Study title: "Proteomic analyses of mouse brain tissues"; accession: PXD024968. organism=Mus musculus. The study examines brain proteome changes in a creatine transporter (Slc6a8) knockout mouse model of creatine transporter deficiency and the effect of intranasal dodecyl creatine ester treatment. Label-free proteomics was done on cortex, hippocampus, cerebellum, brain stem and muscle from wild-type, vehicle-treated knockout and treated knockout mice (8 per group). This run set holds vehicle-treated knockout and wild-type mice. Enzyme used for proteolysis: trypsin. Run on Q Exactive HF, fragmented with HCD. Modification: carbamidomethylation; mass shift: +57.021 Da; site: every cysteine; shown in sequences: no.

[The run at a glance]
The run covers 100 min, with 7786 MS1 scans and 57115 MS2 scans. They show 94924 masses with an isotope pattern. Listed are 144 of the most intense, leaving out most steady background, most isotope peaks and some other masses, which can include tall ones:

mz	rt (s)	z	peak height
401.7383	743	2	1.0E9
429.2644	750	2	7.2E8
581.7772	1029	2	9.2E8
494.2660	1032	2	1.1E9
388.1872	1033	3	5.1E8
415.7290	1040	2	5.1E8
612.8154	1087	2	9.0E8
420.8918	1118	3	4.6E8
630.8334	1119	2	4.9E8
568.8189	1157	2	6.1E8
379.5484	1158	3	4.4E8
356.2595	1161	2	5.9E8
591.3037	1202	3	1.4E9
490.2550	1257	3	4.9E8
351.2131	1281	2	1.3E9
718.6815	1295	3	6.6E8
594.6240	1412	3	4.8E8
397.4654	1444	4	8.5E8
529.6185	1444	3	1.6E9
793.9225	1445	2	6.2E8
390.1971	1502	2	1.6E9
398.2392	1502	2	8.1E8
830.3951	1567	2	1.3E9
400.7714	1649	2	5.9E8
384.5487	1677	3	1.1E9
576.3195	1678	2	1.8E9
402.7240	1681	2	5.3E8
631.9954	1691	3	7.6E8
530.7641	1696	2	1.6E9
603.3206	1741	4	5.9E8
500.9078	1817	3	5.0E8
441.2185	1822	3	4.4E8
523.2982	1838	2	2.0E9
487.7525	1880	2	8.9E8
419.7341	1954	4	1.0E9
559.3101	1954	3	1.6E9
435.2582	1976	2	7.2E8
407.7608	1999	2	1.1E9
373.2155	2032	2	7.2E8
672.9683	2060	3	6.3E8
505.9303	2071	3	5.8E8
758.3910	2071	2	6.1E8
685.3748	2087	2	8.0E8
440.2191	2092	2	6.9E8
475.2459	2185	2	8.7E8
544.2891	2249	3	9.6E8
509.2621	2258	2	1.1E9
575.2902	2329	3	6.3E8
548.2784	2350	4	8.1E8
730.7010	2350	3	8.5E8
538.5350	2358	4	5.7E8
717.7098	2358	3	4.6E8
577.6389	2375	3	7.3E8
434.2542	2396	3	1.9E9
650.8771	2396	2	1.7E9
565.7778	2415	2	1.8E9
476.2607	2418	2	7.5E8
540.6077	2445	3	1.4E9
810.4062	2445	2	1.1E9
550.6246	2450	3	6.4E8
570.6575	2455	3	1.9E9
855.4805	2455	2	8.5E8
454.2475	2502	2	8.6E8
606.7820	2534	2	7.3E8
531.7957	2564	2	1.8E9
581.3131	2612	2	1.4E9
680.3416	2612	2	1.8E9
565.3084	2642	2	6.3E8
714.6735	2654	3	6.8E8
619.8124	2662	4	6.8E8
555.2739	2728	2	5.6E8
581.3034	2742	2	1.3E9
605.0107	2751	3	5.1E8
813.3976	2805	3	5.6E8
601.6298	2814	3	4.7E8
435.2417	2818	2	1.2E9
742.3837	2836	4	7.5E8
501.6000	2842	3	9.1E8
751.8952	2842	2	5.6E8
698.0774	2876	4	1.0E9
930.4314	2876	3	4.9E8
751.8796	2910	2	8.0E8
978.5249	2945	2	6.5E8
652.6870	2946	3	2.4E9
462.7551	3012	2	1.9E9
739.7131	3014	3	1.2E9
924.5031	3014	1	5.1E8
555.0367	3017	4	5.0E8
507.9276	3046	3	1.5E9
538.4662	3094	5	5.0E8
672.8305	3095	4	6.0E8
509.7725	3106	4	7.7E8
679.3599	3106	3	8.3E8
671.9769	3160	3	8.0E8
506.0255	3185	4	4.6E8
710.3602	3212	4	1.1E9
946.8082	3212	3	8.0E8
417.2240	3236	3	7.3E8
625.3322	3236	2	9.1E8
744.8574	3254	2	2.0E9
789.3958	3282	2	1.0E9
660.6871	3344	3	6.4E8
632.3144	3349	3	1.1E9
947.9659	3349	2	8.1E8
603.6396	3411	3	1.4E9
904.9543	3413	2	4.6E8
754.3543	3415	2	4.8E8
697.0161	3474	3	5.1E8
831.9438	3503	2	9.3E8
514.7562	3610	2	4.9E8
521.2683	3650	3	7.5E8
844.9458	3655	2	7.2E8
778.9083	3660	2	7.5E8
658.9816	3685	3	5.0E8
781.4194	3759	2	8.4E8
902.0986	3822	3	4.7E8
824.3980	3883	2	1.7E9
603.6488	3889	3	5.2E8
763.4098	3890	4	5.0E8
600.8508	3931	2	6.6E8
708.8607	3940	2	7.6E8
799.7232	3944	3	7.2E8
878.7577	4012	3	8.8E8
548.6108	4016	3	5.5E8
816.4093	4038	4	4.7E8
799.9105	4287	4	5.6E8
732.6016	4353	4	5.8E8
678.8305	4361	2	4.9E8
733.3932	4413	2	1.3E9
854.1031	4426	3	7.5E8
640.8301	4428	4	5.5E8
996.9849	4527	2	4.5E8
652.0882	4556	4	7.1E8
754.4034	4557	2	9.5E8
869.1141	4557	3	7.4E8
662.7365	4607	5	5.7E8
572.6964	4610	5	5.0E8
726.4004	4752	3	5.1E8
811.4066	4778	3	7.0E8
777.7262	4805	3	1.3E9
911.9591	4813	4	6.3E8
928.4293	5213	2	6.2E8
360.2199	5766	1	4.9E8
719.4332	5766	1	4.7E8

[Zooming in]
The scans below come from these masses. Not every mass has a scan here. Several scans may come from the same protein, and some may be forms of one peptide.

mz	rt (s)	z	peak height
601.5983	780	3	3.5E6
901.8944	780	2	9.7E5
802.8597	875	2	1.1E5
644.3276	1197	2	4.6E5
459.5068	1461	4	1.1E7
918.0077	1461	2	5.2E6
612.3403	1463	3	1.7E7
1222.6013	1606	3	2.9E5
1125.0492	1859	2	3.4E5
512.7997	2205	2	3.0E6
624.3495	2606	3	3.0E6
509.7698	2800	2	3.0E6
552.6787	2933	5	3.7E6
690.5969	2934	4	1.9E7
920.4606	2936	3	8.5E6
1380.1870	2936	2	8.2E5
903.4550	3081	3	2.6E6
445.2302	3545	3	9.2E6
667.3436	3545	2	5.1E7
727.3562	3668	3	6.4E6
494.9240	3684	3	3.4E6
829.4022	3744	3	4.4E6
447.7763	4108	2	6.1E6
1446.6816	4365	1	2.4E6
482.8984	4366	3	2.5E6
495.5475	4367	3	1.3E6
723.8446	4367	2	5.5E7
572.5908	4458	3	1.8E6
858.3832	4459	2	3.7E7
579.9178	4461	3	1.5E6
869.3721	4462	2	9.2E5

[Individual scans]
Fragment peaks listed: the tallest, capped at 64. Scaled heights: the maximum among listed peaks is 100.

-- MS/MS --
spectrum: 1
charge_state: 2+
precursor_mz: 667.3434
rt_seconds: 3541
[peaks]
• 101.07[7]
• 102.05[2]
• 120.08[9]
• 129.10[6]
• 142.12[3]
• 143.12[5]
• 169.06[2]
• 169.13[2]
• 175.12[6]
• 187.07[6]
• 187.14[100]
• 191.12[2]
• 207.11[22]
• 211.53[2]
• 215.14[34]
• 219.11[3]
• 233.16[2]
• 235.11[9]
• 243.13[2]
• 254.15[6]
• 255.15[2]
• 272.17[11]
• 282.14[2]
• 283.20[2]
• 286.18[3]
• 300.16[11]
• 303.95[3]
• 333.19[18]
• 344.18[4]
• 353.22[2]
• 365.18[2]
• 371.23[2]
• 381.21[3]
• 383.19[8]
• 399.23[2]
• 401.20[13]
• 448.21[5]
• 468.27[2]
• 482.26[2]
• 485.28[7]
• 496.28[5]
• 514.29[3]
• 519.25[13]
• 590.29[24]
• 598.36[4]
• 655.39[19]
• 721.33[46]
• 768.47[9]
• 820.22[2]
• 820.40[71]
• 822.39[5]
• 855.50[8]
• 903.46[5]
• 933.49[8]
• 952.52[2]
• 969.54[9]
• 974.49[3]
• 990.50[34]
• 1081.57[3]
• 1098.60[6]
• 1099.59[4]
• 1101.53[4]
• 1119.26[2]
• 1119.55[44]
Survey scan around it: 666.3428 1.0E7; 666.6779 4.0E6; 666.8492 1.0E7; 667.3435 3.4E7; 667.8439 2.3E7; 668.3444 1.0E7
Proposed sequence: TIEGIVMAADSAR - 0.99
Source protein: Sarcalumenin (Srl, Q7TQ48)
Peak identities: 175.12 is y1, 333.19 is y3, 448.21 is y4, 519.25 is y5, 590.29 is y6, 721.33 is y7, 820.40 is y8, 933.49 is y9, 990.50 is y10, 1119.55 is y11, 215.14 is b2, 344.18 is b3, 401.20 is b4, 514.29 is b5, 1101.53 is y11-H2O, 383.19 is b4-H2O, 496.28 is b5-H2O, 187.14 is a2, 169.06 is int. EG-H2O, 187.07 is int. EG, 243.13 is int. IE, 282.14 is int. IEG-H2O, 300.16 is int. IEG, 399.23 is int. EGIV, 102.05 is E immonium

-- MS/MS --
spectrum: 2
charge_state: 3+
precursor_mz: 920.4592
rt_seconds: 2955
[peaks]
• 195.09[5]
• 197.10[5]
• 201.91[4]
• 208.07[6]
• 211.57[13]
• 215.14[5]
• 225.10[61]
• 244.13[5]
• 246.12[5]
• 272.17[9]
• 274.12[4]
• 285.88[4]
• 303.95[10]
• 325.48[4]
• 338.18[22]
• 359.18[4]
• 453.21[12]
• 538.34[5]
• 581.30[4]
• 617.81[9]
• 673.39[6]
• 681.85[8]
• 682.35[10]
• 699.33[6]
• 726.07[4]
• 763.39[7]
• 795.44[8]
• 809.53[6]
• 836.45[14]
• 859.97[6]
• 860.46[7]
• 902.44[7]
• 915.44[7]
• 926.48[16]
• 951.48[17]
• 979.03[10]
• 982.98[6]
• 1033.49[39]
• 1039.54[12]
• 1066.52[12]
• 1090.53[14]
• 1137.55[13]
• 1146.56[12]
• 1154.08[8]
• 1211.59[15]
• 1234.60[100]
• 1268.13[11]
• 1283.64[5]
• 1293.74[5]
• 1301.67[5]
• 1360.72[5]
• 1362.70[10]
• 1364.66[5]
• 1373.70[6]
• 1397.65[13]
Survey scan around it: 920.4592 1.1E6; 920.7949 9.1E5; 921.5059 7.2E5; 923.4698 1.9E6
Proposed sequence: SHIDKTLMLNEDKPADDYSAVLQR - 0.99
Source protein: Sarcalumenin (Srl, Q7TQ48)
Peak identities: 673.39 is y6, 836.45 is y7, 951.48 is y8, 1066.52 is y9, 1137.55 is y10, 1234.60 is y11, 617.81 is y11 2+, 1362.70 is y12, 681.85 is y12 2+, 982.98 is y17 2+, 1154.08 is y20 2+, 1211.59 is y21 2+, 1268.13 is y22 2+, 225.10 is b2, 338.18 is b3, 453.21 is b4, 581.30 is b5, 682.35 is b6, 795.44 is b7, 926.48 is b8, 1039.54 is b9, 1397.65 is b12, 699.33 is b12 2+, 763.39 is b13 2+, 197.10 is a2, 215.14 is int. TL, 244.13 is int. DK

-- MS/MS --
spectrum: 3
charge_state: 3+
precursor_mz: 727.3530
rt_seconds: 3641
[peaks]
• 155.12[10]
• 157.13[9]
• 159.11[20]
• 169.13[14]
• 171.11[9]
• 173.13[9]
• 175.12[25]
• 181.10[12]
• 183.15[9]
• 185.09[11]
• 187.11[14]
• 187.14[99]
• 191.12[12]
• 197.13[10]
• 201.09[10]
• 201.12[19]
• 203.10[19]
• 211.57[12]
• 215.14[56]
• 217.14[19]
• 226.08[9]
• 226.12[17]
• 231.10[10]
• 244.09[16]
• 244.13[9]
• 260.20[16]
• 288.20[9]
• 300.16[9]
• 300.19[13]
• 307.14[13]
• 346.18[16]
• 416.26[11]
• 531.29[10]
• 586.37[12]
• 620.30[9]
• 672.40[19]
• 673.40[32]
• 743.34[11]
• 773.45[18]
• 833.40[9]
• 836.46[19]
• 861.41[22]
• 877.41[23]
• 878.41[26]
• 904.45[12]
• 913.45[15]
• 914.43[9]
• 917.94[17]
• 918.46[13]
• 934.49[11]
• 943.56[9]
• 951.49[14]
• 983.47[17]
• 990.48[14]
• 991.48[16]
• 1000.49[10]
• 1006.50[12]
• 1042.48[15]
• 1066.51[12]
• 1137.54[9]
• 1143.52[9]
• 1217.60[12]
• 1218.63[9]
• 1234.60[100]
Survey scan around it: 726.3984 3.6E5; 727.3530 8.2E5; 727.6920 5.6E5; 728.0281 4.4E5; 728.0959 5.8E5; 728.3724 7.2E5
Against scan 2, the neutral mass is about 579.32 Da lighter. The peaks in common include that scan's y6, y7, y8, y9, y10 and y11.
Proposed sequence: TLMLN(+0.98)EDKPADDYSAVLQR - 0.95
Source protein: Sarcalumenin (Srl, Q7TQ48)
Peak identities: 175.12 is y1, 416.26 is y3, 586.37 is y5, 673.40 is y6, 836.46 is y7, 951.49 is y8, 1066.51 is y9, 1137.54 is y10, 1234.60 is y11, 861.41 is y15 2+, 917.94 is y16 2+, 983.47 is y17 2+, 215.14 is b2, 346.18 is b3, 197.13 is b2-H2O, 187.14 is a2, 171.11 is int. AV, 244.13 is int. DK

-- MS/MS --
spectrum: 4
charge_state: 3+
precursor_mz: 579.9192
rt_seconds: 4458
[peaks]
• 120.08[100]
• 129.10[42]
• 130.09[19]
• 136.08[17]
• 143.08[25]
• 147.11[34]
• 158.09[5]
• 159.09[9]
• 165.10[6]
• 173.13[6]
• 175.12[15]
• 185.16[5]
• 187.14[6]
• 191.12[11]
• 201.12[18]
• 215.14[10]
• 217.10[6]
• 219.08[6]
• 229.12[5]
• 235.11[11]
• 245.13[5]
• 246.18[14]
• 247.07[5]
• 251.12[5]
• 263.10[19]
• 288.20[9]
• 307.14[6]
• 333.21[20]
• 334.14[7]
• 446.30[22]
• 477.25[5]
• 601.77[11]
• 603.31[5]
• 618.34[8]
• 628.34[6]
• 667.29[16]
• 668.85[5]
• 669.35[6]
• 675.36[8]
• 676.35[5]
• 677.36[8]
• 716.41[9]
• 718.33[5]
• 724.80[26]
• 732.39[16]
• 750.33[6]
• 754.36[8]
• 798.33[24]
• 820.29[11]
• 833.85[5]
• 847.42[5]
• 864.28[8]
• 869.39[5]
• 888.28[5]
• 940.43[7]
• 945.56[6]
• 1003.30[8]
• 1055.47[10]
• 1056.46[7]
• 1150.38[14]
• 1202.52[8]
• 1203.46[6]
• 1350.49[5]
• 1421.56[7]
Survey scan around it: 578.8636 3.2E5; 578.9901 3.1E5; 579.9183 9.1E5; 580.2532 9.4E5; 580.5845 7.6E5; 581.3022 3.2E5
Proposed sequence: AAFDMFDADGGGDISVK with a sodium ion in place of a proton (+21.982 Da) (unlocalised) - 0.90
Source protein: Troponin C, skeletal muscle (Tnnc2, P20801)
Peak identities: 147.11 is y1, 246.18 is y2, 333.21 is y3, 446.30 is y4, 618.34 is y6, 675.36 is y7, 732.39 is y8, 869.39 is y9, 940.43 is y10, 1055.47 is y11, 1202.52 is y12, 601.77 is y12 2+, 667.29 is y13 2+, 724.80 is y14 2+, 798.33 is y15 2+, 833.85 is y16 2+, 143.08 is b2, 129.10 is y1-H2O, 130.09 is y1-NH3, 215.14 is y4-NH3 2+, 173.13 is int. IS-CO, 201.12 is int. IS, 219.08 is int. DM-CO, 229.12 is int. DI, 235.11 is int. FD-CO, 247.07 is int. DM, 263.10 is int. FD, 334.14 is int. AFD, 120.08 is F immonium

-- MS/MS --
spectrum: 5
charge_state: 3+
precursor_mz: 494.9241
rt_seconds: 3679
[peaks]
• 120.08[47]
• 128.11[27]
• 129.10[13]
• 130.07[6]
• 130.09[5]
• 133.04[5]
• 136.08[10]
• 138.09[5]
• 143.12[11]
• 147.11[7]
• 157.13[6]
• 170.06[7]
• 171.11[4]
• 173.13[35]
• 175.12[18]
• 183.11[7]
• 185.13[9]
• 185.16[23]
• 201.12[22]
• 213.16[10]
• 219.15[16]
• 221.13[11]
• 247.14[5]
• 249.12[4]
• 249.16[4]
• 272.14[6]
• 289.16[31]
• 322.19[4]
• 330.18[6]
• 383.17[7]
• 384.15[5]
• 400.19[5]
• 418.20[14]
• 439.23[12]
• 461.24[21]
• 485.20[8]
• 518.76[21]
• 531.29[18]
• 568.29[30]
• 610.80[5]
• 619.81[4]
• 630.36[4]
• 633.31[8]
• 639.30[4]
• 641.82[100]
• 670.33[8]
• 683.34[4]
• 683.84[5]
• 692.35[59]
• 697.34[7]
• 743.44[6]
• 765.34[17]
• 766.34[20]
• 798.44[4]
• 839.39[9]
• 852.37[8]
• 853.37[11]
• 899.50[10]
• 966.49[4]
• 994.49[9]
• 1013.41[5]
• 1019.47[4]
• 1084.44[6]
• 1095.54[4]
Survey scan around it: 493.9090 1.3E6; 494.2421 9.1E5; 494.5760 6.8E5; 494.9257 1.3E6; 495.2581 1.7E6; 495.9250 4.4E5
Proposed sequence: VTFVDTPGIIENR + a sodium ion in place of a proton (+21.982 Da) (site open) - 0.90
Source protein: Sarcalumenin (Srl, Q7TQ48)
Peak identities: 175.12 is y1, 289.16 is y2, 418.20 is y3, 531.29 is y4, 798.44 is y7, 899.50 is y8, 518.76 is y9 2+, 568.29 is y10 2+, 641.82 is y11 2+, 692.35 is y12 2+, 201.12 is b2, 839.39 is b8, 272.14 is y2-NH3, 400.19 is y3-H2O, 1019.47 is y9-NH3, 633.31 is y11-NH3 2+, 683.34 is y12-H2O 2+, 183.11 is b2-H2O, 330.18 is b3-H2O, 173.13 is a2, 143.12 is int. GI-CO, 171.11 is int. GI, 219.15 is int. FV-CO, 221.13 is int. TF-CO, 247.14 is int. FV, 249.12 is int. TF, 485.20 is int. TFVD(+21.98), 120.08 is F immonium, 683.84 is y12-H2O 2+ isotope

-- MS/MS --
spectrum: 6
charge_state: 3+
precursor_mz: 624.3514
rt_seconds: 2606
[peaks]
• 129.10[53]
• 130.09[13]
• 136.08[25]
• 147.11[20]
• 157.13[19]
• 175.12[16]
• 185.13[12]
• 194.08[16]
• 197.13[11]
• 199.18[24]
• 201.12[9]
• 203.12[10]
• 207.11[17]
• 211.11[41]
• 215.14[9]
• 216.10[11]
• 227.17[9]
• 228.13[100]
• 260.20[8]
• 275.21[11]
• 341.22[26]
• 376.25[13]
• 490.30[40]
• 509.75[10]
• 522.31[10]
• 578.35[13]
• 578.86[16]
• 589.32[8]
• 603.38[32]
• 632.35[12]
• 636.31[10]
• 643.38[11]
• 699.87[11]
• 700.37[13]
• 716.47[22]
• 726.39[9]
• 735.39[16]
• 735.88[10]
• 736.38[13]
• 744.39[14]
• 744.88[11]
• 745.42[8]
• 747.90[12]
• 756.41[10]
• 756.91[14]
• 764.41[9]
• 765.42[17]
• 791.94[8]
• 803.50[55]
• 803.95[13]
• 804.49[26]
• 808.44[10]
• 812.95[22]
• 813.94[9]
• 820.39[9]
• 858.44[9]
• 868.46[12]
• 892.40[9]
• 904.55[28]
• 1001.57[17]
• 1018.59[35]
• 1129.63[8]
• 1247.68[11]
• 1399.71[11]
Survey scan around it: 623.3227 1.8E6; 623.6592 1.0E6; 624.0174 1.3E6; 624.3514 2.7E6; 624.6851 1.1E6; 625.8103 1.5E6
Proposed sequence: none found

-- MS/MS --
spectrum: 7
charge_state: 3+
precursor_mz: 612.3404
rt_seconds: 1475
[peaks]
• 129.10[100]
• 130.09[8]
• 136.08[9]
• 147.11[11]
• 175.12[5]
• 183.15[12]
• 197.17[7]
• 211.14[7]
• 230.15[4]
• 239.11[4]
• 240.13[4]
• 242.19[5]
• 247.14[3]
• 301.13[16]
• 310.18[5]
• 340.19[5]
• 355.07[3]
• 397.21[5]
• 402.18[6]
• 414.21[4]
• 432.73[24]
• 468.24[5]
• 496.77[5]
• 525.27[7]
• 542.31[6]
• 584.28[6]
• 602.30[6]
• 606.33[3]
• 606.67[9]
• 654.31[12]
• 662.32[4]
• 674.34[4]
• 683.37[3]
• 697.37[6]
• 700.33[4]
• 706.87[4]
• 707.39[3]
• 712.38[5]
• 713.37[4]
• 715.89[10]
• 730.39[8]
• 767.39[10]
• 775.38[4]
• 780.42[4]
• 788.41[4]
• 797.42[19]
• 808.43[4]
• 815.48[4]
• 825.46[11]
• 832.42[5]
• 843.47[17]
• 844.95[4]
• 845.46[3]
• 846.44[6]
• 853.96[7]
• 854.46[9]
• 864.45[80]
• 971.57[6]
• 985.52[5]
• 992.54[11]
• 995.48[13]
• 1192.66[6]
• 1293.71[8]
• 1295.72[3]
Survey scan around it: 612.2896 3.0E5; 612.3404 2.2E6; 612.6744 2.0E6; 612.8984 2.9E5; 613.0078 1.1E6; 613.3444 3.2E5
Proposed sequence: KIYHTSIKPLEQSYK - 0.99
Source protein: Sarcalumenin (Srl, Q7TQ48)
Peak identities: 147.11 is y1, 310.18 is y2, 397.21 is y3, 525.27 is y4, 654.31 is y5, 767.39 is y6, 864.45 is y7, 432.73 is y7 2+, 992.54 is y8, 496.77 is y8 2+, 1192.66 is y10, 1293.71 is y11, 715.89 is y12 2+, 797.42 is y13 2+, 853.96 is y14 2+, 242.19 is b2, 542.31 is b4, 730.39 is b6, 843.47 is b7, 971.57 is b8, 844.95 is b14 2+, 129.10 is y1-H2O, 130.09 is y1-NH3, 846.44 is y7-H2O, 706.87 is y12-H2O 2+, 788.41 is y13-H2O 2+, 712.38 is b6-H2O, 713.37 is b6-NH3, 825.46 is b7-H2O, 815.48 is a7, 606.67 is prec-NH3 3+, 183.15 is int. PL-CO, 211.14 is int. PL, 239.11 is int. HT, 301.13 is int. YH, 340.19 is int. PLE, 402.18 is int. YHT, 414.21 is int. IYH, 468.24 is int. PLEQ, 136.08 is Y immonium, 854.46 is y14 2+ isotope

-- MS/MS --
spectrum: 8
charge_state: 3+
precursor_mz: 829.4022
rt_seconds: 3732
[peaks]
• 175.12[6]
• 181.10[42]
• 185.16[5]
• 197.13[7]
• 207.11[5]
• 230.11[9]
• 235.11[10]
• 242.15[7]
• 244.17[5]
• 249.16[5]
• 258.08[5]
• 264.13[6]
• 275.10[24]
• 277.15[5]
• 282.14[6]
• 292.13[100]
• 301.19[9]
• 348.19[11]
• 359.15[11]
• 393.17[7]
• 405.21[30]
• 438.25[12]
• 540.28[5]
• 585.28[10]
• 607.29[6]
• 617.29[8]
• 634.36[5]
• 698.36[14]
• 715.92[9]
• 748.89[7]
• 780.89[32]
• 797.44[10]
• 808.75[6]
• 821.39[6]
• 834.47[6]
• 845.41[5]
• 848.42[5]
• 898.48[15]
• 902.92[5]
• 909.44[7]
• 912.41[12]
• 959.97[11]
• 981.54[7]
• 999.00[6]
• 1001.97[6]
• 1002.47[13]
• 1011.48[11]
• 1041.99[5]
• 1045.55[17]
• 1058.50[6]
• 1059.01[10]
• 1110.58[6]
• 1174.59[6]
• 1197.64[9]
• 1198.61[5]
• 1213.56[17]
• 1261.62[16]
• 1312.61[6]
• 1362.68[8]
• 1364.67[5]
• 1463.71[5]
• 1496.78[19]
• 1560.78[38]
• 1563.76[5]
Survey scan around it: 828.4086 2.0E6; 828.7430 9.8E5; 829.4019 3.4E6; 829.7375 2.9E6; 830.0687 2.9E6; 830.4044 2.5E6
Proposed sequence: YQLYTGAEPTTSEFTVLM(+15.99)HGPK - 0.99
Source protein: Sarcalumenin (Srl, Q7TQ48)
Peak identities: 244.17 is y2, 301.19 is y3, 438.25 is y4, 585.28 is y5, 698.36 is y6, 898.48 is y8, 1045.55 is y9, 1174.59 is y10, 1261.62 is y11, 1362.68 is y12, 1463.71 is y13, 1560.78 is y14, 780.89 is y14 2+, 845.41 is y15 2+, 909.44 is y17 2+, 959.97 is y18 2+, 292.13 is b2, 405.21 is b3, 1312.61 is b12, 634.36 is y6-CH4SO, 1496.78 is y14-CH4SO, 748.89 is y14-CH4SO 2+, 275.10 is b2-NH3, 264.13 is a2, 230.11 is int. TGA, 242.15 is int. QL, 249.16 is int. LY-CO, 277.15 is int. LY, 348.19 is int. FTV, 359.15 is int. TGAE, 393.17 is int. YTGA

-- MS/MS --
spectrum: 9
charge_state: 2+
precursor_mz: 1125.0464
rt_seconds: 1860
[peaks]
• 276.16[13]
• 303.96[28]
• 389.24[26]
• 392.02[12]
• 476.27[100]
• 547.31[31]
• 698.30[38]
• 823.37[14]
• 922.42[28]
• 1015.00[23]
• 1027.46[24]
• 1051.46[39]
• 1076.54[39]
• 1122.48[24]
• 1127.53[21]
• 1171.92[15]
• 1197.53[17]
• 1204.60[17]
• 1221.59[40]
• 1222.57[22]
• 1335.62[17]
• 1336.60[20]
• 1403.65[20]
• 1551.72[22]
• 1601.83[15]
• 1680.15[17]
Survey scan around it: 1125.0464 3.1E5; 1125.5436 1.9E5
Proposed sequence: LQDSEEQVEAVNAKCASLEK via the M+1 peak - 0.60
Source protein: Myosin-3 (Myh3, P13541), if the peptide is right
Peak identities: 276.16 is y2, 389.24 is y3, 476.27 is y4, 547.31 is y5

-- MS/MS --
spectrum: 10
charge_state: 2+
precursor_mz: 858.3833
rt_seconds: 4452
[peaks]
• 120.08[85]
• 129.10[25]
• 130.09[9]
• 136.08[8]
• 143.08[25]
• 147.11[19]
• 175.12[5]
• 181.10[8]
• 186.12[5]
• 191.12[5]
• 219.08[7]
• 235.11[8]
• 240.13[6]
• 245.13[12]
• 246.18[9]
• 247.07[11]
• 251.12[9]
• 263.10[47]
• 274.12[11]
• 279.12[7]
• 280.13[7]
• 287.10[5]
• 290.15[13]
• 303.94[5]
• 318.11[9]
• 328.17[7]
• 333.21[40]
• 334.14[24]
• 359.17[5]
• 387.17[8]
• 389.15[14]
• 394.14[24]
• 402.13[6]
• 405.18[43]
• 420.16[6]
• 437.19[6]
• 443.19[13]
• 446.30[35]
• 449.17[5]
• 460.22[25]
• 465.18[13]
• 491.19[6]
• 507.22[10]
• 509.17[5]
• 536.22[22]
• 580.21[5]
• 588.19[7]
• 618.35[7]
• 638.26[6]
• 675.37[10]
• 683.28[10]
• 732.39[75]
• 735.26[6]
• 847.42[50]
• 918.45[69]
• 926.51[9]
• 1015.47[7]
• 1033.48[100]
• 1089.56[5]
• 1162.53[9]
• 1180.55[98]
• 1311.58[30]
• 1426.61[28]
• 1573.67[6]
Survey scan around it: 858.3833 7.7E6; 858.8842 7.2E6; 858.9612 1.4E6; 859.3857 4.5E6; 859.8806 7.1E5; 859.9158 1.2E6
Relative to scan 4, this peptide measures about 21.98 Da lighter. The peaks in common include that scan's b2, y1, y2, y3, y4, y6, y7 and y8. Moved by the same mass: that scan's y9 to 847.42, y10 to 918.45, y11 to 1033.48, y12 to 1180.55.
Proposed sequence: AAFDMFDADGGGDISVK - 0.99
Source protein: Troponin C, skeletal muscle (Tnnc2, P20801)
Peak identities: 147.11 is y1, 246.18 is y2, 333.21 is y3, 446.30 is y4, 618.35 is y6, 675.37 is y7, 732.39 is y8, 847.42 is y9, 918.45 is y10, 1033.48 is y11, 1180.55 is y12, 1311.58 is y13, 1426.61 is y14, 143.08 is b2, 290.15 is b3, 405.18 is b4, 536.22 is b5, 683.28 is b6, 129.10 is y1-H2O, 130.09 is y1-NH3, 1015.47 is y11-H2O, 1162.53 is y12-H2O, 387.17 is b4-H2O, 219.08 is int. DM-CO, 235.11 is int. FD-CO, 247.07 is int. DM, 251.12 is int. MF-CO, 263.10 is int. FD, 279.12 is int. MF, 287.10 is int. DGGG, 334.14 is int. AFD, 394.14 is int. FDM, 449.17 is int. FDAD, 465.18 is int. AFDM, 509.17 is int. DMFD, 120.08 is F immonium

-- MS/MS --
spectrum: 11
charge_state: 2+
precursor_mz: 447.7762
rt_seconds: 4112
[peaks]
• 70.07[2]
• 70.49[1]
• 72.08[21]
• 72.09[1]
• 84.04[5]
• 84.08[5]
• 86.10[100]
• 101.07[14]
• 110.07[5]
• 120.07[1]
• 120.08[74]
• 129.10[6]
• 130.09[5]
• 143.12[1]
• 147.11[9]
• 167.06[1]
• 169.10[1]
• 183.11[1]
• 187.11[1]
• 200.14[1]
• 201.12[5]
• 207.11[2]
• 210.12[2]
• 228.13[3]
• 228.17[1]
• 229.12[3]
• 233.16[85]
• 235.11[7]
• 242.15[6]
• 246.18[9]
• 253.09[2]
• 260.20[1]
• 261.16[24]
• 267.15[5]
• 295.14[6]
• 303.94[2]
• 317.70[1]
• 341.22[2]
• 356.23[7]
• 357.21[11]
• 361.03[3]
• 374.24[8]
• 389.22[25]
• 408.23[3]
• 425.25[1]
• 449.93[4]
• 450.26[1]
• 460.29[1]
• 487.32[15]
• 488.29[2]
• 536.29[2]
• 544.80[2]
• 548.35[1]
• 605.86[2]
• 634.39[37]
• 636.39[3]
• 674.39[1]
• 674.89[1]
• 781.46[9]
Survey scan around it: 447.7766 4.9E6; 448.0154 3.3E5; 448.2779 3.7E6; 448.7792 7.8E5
Proposed sequence: LFFLQVK - 0.99
Source protein: Moesin (Msn, P26041) (or a close relative)
Peak identities: 147.11 is y1, 246.18 is y2, 374.24 is y3, 487.32 is y4, 634.39 is y5, 317.70 is y5 2+, 781.46 is y6, 261.16 is b2, 408.23 is b3, 129.10 is y1-H2O, 130.09 is y1-NH3, 228.17 is y2-H2O, 356.23 is y3-H2O, 357.21 is y3-NH3, 233.16 is a2, 200.14 is int. QV-CO, 228.13 is int. QV, 242.15 is int. LQ, 267.15 is int. FF-CO, 295.14 is int. FF, 341.22 is int. LQV, 389.22 is int. FLQ, 488.29 is int. FLQV, 536.29 is int. FFLQ, 72.08 is V immonium, 84.04 is Q-NH3 immonium, 84.08 is K-NH3 immonium, 86.10 is L/I immonium, 101.07 is Q immonium, 120.08 is F immonium

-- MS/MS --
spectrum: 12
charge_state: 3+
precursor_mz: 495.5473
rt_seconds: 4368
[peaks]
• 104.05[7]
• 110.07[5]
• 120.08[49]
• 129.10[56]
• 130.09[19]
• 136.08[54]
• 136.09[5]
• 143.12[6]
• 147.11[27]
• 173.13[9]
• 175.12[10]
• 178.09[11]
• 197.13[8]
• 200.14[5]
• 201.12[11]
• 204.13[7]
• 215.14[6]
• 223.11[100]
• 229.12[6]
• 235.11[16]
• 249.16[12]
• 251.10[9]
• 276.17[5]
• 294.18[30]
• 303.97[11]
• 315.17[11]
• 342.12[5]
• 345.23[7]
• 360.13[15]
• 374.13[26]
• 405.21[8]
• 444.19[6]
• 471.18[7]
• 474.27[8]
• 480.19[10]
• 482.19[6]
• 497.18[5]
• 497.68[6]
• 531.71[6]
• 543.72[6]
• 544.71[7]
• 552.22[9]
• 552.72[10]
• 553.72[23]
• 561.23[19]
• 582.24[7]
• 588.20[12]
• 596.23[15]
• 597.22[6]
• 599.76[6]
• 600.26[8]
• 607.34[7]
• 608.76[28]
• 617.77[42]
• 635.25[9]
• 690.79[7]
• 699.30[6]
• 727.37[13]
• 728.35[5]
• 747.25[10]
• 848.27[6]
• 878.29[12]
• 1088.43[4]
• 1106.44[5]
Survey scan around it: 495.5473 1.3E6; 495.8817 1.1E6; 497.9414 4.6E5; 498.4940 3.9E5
Proposed sequence: SYLSEEMIAEFK + a calcium ion in place of two protons (+37.947 Da) (site open) - 0.90
Source protein: Troponin C, skeletal muscle (Tnnc2, P20801)
Peak identities: 147.11 is y1, 294.18 is y2, 607.34 is y5, 561.23 is y9 2+, 617.77 is y10 2+, 699.30 is y11 2+, 251.10 is b2, 747.25 is b6, 878.29 is b7, 129.10 is y1-H2O, 130.09 is y1-NH3, 276.17 is y2-H2O, 405.21 is y3-H2O, 552.22 is y9-H2O 2+, 552.72 is y9-NH3 2+, 608.76 is y10-H2O 2+, 690.79 is y11-NH3 2+, 223.11 is a2, 173.13 is int. LS-CO, 201.12 is int. LS, 104.05 is M immonium, 120.08 is F immonium, 136.08 is Y immonium

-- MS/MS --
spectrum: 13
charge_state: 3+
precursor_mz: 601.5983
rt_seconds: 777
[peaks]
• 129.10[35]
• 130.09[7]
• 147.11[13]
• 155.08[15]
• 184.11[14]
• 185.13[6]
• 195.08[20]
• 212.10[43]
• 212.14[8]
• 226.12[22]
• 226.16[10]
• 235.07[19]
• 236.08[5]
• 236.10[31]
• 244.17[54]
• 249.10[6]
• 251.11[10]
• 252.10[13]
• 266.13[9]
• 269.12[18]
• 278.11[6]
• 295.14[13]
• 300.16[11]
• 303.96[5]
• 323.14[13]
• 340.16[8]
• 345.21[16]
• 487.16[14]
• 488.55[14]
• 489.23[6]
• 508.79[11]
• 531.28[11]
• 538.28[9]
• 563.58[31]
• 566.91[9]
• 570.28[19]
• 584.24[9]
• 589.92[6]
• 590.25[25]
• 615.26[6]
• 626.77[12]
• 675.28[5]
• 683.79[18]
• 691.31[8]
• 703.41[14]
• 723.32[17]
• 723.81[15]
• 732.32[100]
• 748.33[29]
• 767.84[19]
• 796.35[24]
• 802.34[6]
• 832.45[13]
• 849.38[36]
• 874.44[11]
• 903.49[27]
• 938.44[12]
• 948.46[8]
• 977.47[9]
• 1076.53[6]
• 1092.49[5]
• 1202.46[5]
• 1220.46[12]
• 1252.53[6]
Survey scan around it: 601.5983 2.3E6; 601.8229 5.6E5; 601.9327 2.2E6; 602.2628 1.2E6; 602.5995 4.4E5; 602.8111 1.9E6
Proposed sequence: NPGAPNCDKTGCGETPK - 0.99
Source protein: Sarcalumenin (Srl, Q7TQ48)
Peak identities: 147.11 is y1, 244.17 is y2, 345.21 is y3, 531.28 is y5, 691.31 is y6, 748.33 is y7, 849.38 is y8, 977.47 is y9, 489.23 is y9 2+, 1092.49 is y10, 1252.53 is y11, 626.77 is y11 2+, 683.79 is y12 2+, 732.32 is y13 2+, 767.84 is y14 2+, 796.35 is y15 2+, 563.58 is y16 3+, 212.10 is b2, 269.12 is b3, 340.16 is b4, 129.10 is y1-H2O, 130.09 is y1-NH3, 226.16 is y2-H2O, 675.28 is y12-NH3 2+, 723.32 is y13-H2O 2+, 723.81 is y13-NH3 2+, 195.08 is b2-NH3, 251.11 is b3-H2O, 252.10 is b3-NH3, 323.14 is b4-NH3, 184.11 is a2, 155.08 is int. PG, 226.12 is int. PGA, 487.16 is int. PNCD, 615.26 is int. PNCDK

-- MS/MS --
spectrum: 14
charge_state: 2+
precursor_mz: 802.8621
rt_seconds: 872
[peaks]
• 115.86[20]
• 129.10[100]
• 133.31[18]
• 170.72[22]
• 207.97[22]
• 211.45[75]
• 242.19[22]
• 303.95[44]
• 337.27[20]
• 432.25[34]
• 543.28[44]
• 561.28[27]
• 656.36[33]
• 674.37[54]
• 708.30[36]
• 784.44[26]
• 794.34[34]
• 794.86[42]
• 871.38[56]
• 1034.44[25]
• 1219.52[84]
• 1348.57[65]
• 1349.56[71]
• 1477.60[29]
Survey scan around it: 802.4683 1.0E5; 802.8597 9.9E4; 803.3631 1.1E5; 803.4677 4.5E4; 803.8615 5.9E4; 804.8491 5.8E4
Proposed sequence: KQEGQYYCTASNR - 0.90
Source protein: Platelet endothelial cell adhesion molecule (Pecam1, Q08481)
Peak identities: 708.30 is y6, 871.38 is y7, 1034.44 is y8, 1219.52 is y10, 1348.57 is y11, 794.34 is prec-NH3 2+, 1349.56 is y11 isotope

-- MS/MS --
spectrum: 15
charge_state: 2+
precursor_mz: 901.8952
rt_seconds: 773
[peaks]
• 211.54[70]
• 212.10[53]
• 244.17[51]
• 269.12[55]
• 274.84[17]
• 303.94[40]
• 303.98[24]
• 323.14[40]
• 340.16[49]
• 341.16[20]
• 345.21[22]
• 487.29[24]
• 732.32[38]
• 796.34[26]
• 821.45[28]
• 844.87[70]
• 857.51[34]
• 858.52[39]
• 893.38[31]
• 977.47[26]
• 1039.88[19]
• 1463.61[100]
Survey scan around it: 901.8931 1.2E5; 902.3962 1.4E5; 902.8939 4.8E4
The same neutral mass as scan 13, in a different charge state and at about the same time. Recurring here: that scan's b2, b3, b4, y2, y3, y9, y13 2+ and y15 2+.
Proposed sequence: NPGAPNCDKTGCGETPK - 0.90
Source protein: Sarcalumenin (Srl, Q7TQ48)
Peak identities: 244.17 is y2, 345.21 is y3, 977.47 is y9, 1463.61 is y13, 732.32 is y13 2+, 796.34 is y15 2+, 844.87 is y16 2+, 212.10 is b2, 269.12 is b3, 340.16 is b4, 323.14 is b4-NH3, 893.38 is prec-NH3 2+

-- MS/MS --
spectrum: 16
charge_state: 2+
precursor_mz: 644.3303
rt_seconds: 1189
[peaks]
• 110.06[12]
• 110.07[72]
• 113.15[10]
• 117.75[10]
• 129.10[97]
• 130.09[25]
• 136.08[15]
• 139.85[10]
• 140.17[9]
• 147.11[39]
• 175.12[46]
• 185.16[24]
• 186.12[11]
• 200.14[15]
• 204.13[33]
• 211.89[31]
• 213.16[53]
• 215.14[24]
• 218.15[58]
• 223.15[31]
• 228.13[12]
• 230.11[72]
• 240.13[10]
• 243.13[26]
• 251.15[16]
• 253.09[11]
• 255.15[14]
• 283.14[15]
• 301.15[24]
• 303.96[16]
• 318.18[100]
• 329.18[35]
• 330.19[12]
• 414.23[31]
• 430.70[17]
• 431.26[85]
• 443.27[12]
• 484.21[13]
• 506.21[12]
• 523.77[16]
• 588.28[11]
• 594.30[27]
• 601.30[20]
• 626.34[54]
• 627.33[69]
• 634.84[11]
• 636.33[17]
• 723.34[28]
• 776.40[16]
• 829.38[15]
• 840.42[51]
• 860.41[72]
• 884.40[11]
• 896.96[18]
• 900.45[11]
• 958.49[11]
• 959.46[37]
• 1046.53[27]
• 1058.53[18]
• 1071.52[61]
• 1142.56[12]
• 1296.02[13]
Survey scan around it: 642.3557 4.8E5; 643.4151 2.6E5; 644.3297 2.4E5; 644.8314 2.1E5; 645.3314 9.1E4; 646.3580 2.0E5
Proposed sequence: TQVVHESFQGR - 0.80
Source protein: Myelin-associated glycoprotein (Mag, P20917), if the peptide is right
Peak identities: 175.12 is y1, 594.30 is y5, 723.34 is y6, 860.41 is y7, 430.70 is y7 2+, 959.46 is y8, 1058.53 is y9, 230.11 is b2, 329.18 is b3, 110.07 is H immonium

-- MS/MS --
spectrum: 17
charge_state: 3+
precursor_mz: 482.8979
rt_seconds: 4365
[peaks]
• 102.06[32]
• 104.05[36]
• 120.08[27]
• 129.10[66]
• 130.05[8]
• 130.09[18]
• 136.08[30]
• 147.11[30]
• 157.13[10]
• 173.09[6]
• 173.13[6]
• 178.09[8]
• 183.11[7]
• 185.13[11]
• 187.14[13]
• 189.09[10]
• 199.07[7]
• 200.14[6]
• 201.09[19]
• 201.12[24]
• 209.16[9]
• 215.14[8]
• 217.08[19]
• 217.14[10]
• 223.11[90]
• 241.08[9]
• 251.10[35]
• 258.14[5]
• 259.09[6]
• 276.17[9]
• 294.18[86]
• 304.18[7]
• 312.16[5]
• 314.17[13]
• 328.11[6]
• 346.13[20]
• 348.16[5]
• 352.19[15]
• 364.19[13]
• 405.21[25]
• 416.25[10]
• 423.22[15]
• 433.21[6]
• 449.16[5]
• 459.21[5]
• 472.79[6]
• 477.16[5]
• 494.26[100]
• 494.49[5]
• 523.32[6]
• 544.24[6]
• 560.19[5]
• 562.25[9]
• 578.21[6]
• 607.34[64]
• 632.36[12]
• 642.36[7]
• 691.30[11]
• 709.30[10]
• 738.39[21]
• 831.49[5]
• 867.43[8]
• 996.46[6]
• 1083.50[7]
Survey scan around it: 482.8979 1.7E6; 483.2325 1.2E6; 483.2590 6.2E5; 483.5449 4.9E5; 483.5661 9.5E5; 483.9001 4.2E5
Compared with scan 12, the neutral mass is about 37.95 Da lighter. The peaks in common include that scan's b2, y1, y2 and y5. Shifted by that mass: that scan's b6 to 709.30.
Proposed sequence: SYLSEEMIAEFK - 0.99
Source protein: Troponin C, skeletal muscle (Tnnc2, P20801)
Peak identities: 147.11 is y1, 294.18 is y2, 423.22 is y3, 494.26 is y4, 607.34 is y5, 304.18 is y5 2+, 738.39 is y6, 867.43 is y7, 996.46 is y8, 1083.50 is y9, 251.10 is b2, 364.19 is b3, 709.30 is b6, 129.10 is y1-H2O, 130.09 is y1-NH3, 276.17 is y2-H2O, 405.21 is y3-H2O, 433.21 is b4-H2O, 562.25 is b5-H2O, 691.30 is b6-H2O, 223.11 is a2, 157.13 is int. IA-CO, 173.09 is int. AE-CO, 173.13 is int. LS-CO, 183.11 is int. LS-H2O, 185.13 is int. IA, 189.09 is int. SE-CO, 199.07 is int. SE-H2O, 201.09 is int. AE, 201.12 is int. LS, 217.08 is int. SE, 241.08 is int. EE-H2O, 259.09 is int. EE, 314.17 is int. IAE, 328.11 is int. SEE-H2O, 346.13 is int. SEE, 348.16 is int. AEF, 477.16 is int. SEEM, 102.06 is E immonium, 104.05 is M immonium, 120.08 is F immonium, 136.08 is Y immonium

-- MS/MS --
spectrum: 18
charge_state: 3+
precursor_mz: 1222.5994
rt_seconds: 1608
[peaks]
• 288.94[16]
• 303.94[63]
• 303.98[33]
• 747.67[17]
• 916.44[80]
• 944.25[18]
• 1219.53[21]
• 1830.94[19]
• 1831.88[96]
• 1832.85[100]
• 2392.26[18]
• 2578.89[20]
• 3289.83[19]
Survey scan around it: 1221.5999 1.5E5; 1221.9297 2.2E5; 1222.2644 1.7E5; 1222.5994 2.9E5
Proposed sequence: EKFAM(+15.99)VAPDVQIEDGKGTILISSEEGETEANNPK via the M+3 peak - 0.25 / EHGCQQVKYGQCWVFAAVACTVLRCLGIPTR via the M+1 peak - 0.20
The fragments do not clearly separate these candidates.
Source protein: SUMO-activating enzyme subunit 2 (Uba2, Q9Z1F9), if the peptide is right
Peak identities for the leading candidate: 1831.88 is b17, 916.44 is b17 2+

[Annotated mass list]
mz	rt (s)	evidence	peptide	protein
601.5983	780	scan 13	NPGAPNCDKTGCGETPK	Srl
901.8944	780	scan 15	NPGAPNCDKTGCGETPK	Srl
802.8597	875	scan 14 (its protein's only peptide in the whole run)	KQEGQYYCTASNR	Pecam1 (rests on one peptide)
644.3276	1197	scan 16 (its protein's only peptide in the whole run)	TQVVHESFQGR (uncertain)	Mag, if the peptide is right (rests on one peptide)
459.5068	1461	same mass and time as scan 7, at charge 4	KIYHTSIKPLEQSYK	Srl
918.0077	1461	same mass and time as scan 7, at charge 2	KIYHTSIKPLEQSYK	Srl
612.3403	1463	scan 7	KIYHTSIKPLEQSYK	Srl
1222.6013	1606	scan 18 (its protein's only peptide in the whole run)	EKFAM(+15.99)VAPDVQIEDGKGTILISSEEGETEANNPK via the M+3 peak (only a guess)	Uba2, if the peptide is right (rests on one peptide)
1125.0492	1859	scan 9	LQDSEEQVEAVNAKCASLEK via the M+1 peak (uncertain)	Myh3, if the peptide is right
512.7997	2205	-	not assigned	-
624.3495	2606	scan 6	not assigned	-
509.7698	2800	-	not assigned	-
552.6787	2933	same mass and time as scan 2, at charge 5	SHIDKTLMLNEDKPADDYSAVLQR	Srl
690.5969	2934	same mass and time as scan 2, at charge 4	SHIDKTLMLNEDKPADDYSAVLQR	Srl
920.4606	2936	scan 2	SHIDKTLMLNEDKPADDYSAVLQR	Srl
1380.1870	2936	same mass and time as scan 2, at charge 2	SHIDKTLMLNEDKPADDYSAVLQR	Srl
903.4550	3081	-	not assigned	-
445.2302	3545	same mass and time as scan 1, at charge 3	TIEGIVMAADSAR	Srl
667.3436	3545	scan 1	TIEGIVMAADSAR	Srl
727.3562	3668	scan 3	TLMLN(+0.98)EDKPADDYSAVLQR	Srl
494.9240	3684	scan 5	VTFVDTPGIIENR plus a sodium ion in place of a proton (+21.982 Da), site not determined	Srl
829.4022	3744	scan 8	YQLYTGAEPTTSEFTVLM(+15.99)HGPK	Srl
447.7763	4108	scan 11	LFFLQVK	Msn (or a close relative)
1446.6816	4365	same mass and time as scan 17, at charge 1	SYLSEEMIAEFK	Tnnc2
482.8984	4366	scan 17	SYLSEEMIAEFK	Tnnc2
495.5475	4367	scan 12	SYLSEEMIAEFK plus a calcium ion in place of two protons (+37.947 Da), site not determined	Tnnc2
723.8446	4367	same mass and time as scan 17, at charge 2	SYLSEEMIAEFK	Tnnc2
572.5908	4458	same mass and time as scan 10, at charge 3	AAFDMFDADGGGDISVK	Tnnc2
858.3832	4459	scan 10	AAFDMFDADGGGDISVK	Tnnc2
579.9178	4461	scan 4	AAFDMFDADGGGDISVK with a sodium ion in place of a proton (+21.982 Da); the site is not settled	Tnnc2
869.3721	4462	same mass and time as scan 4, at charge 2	AAFDMFDADGGGDISVK, carrying a sodium ion in place of a proton (+21.982 Da) at an undetermined site	Tnnc2

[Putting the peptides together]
- Scans 1, 2, 3, 5, 7, 8, 13 and 15: 7 peptides of Sarcalumenin (Srl, Q7TQ48). These scans cover residues 35-58, 61-75, 120-141, 144-156, 185-197 and 450-466 of its 472 residues.
- Scans 4, 10, 12 and 17: 2 peptides of Troponin C, skeletal muscle (Tnnc2, P20801). These scans cover residues 10-38 of its 160 residues.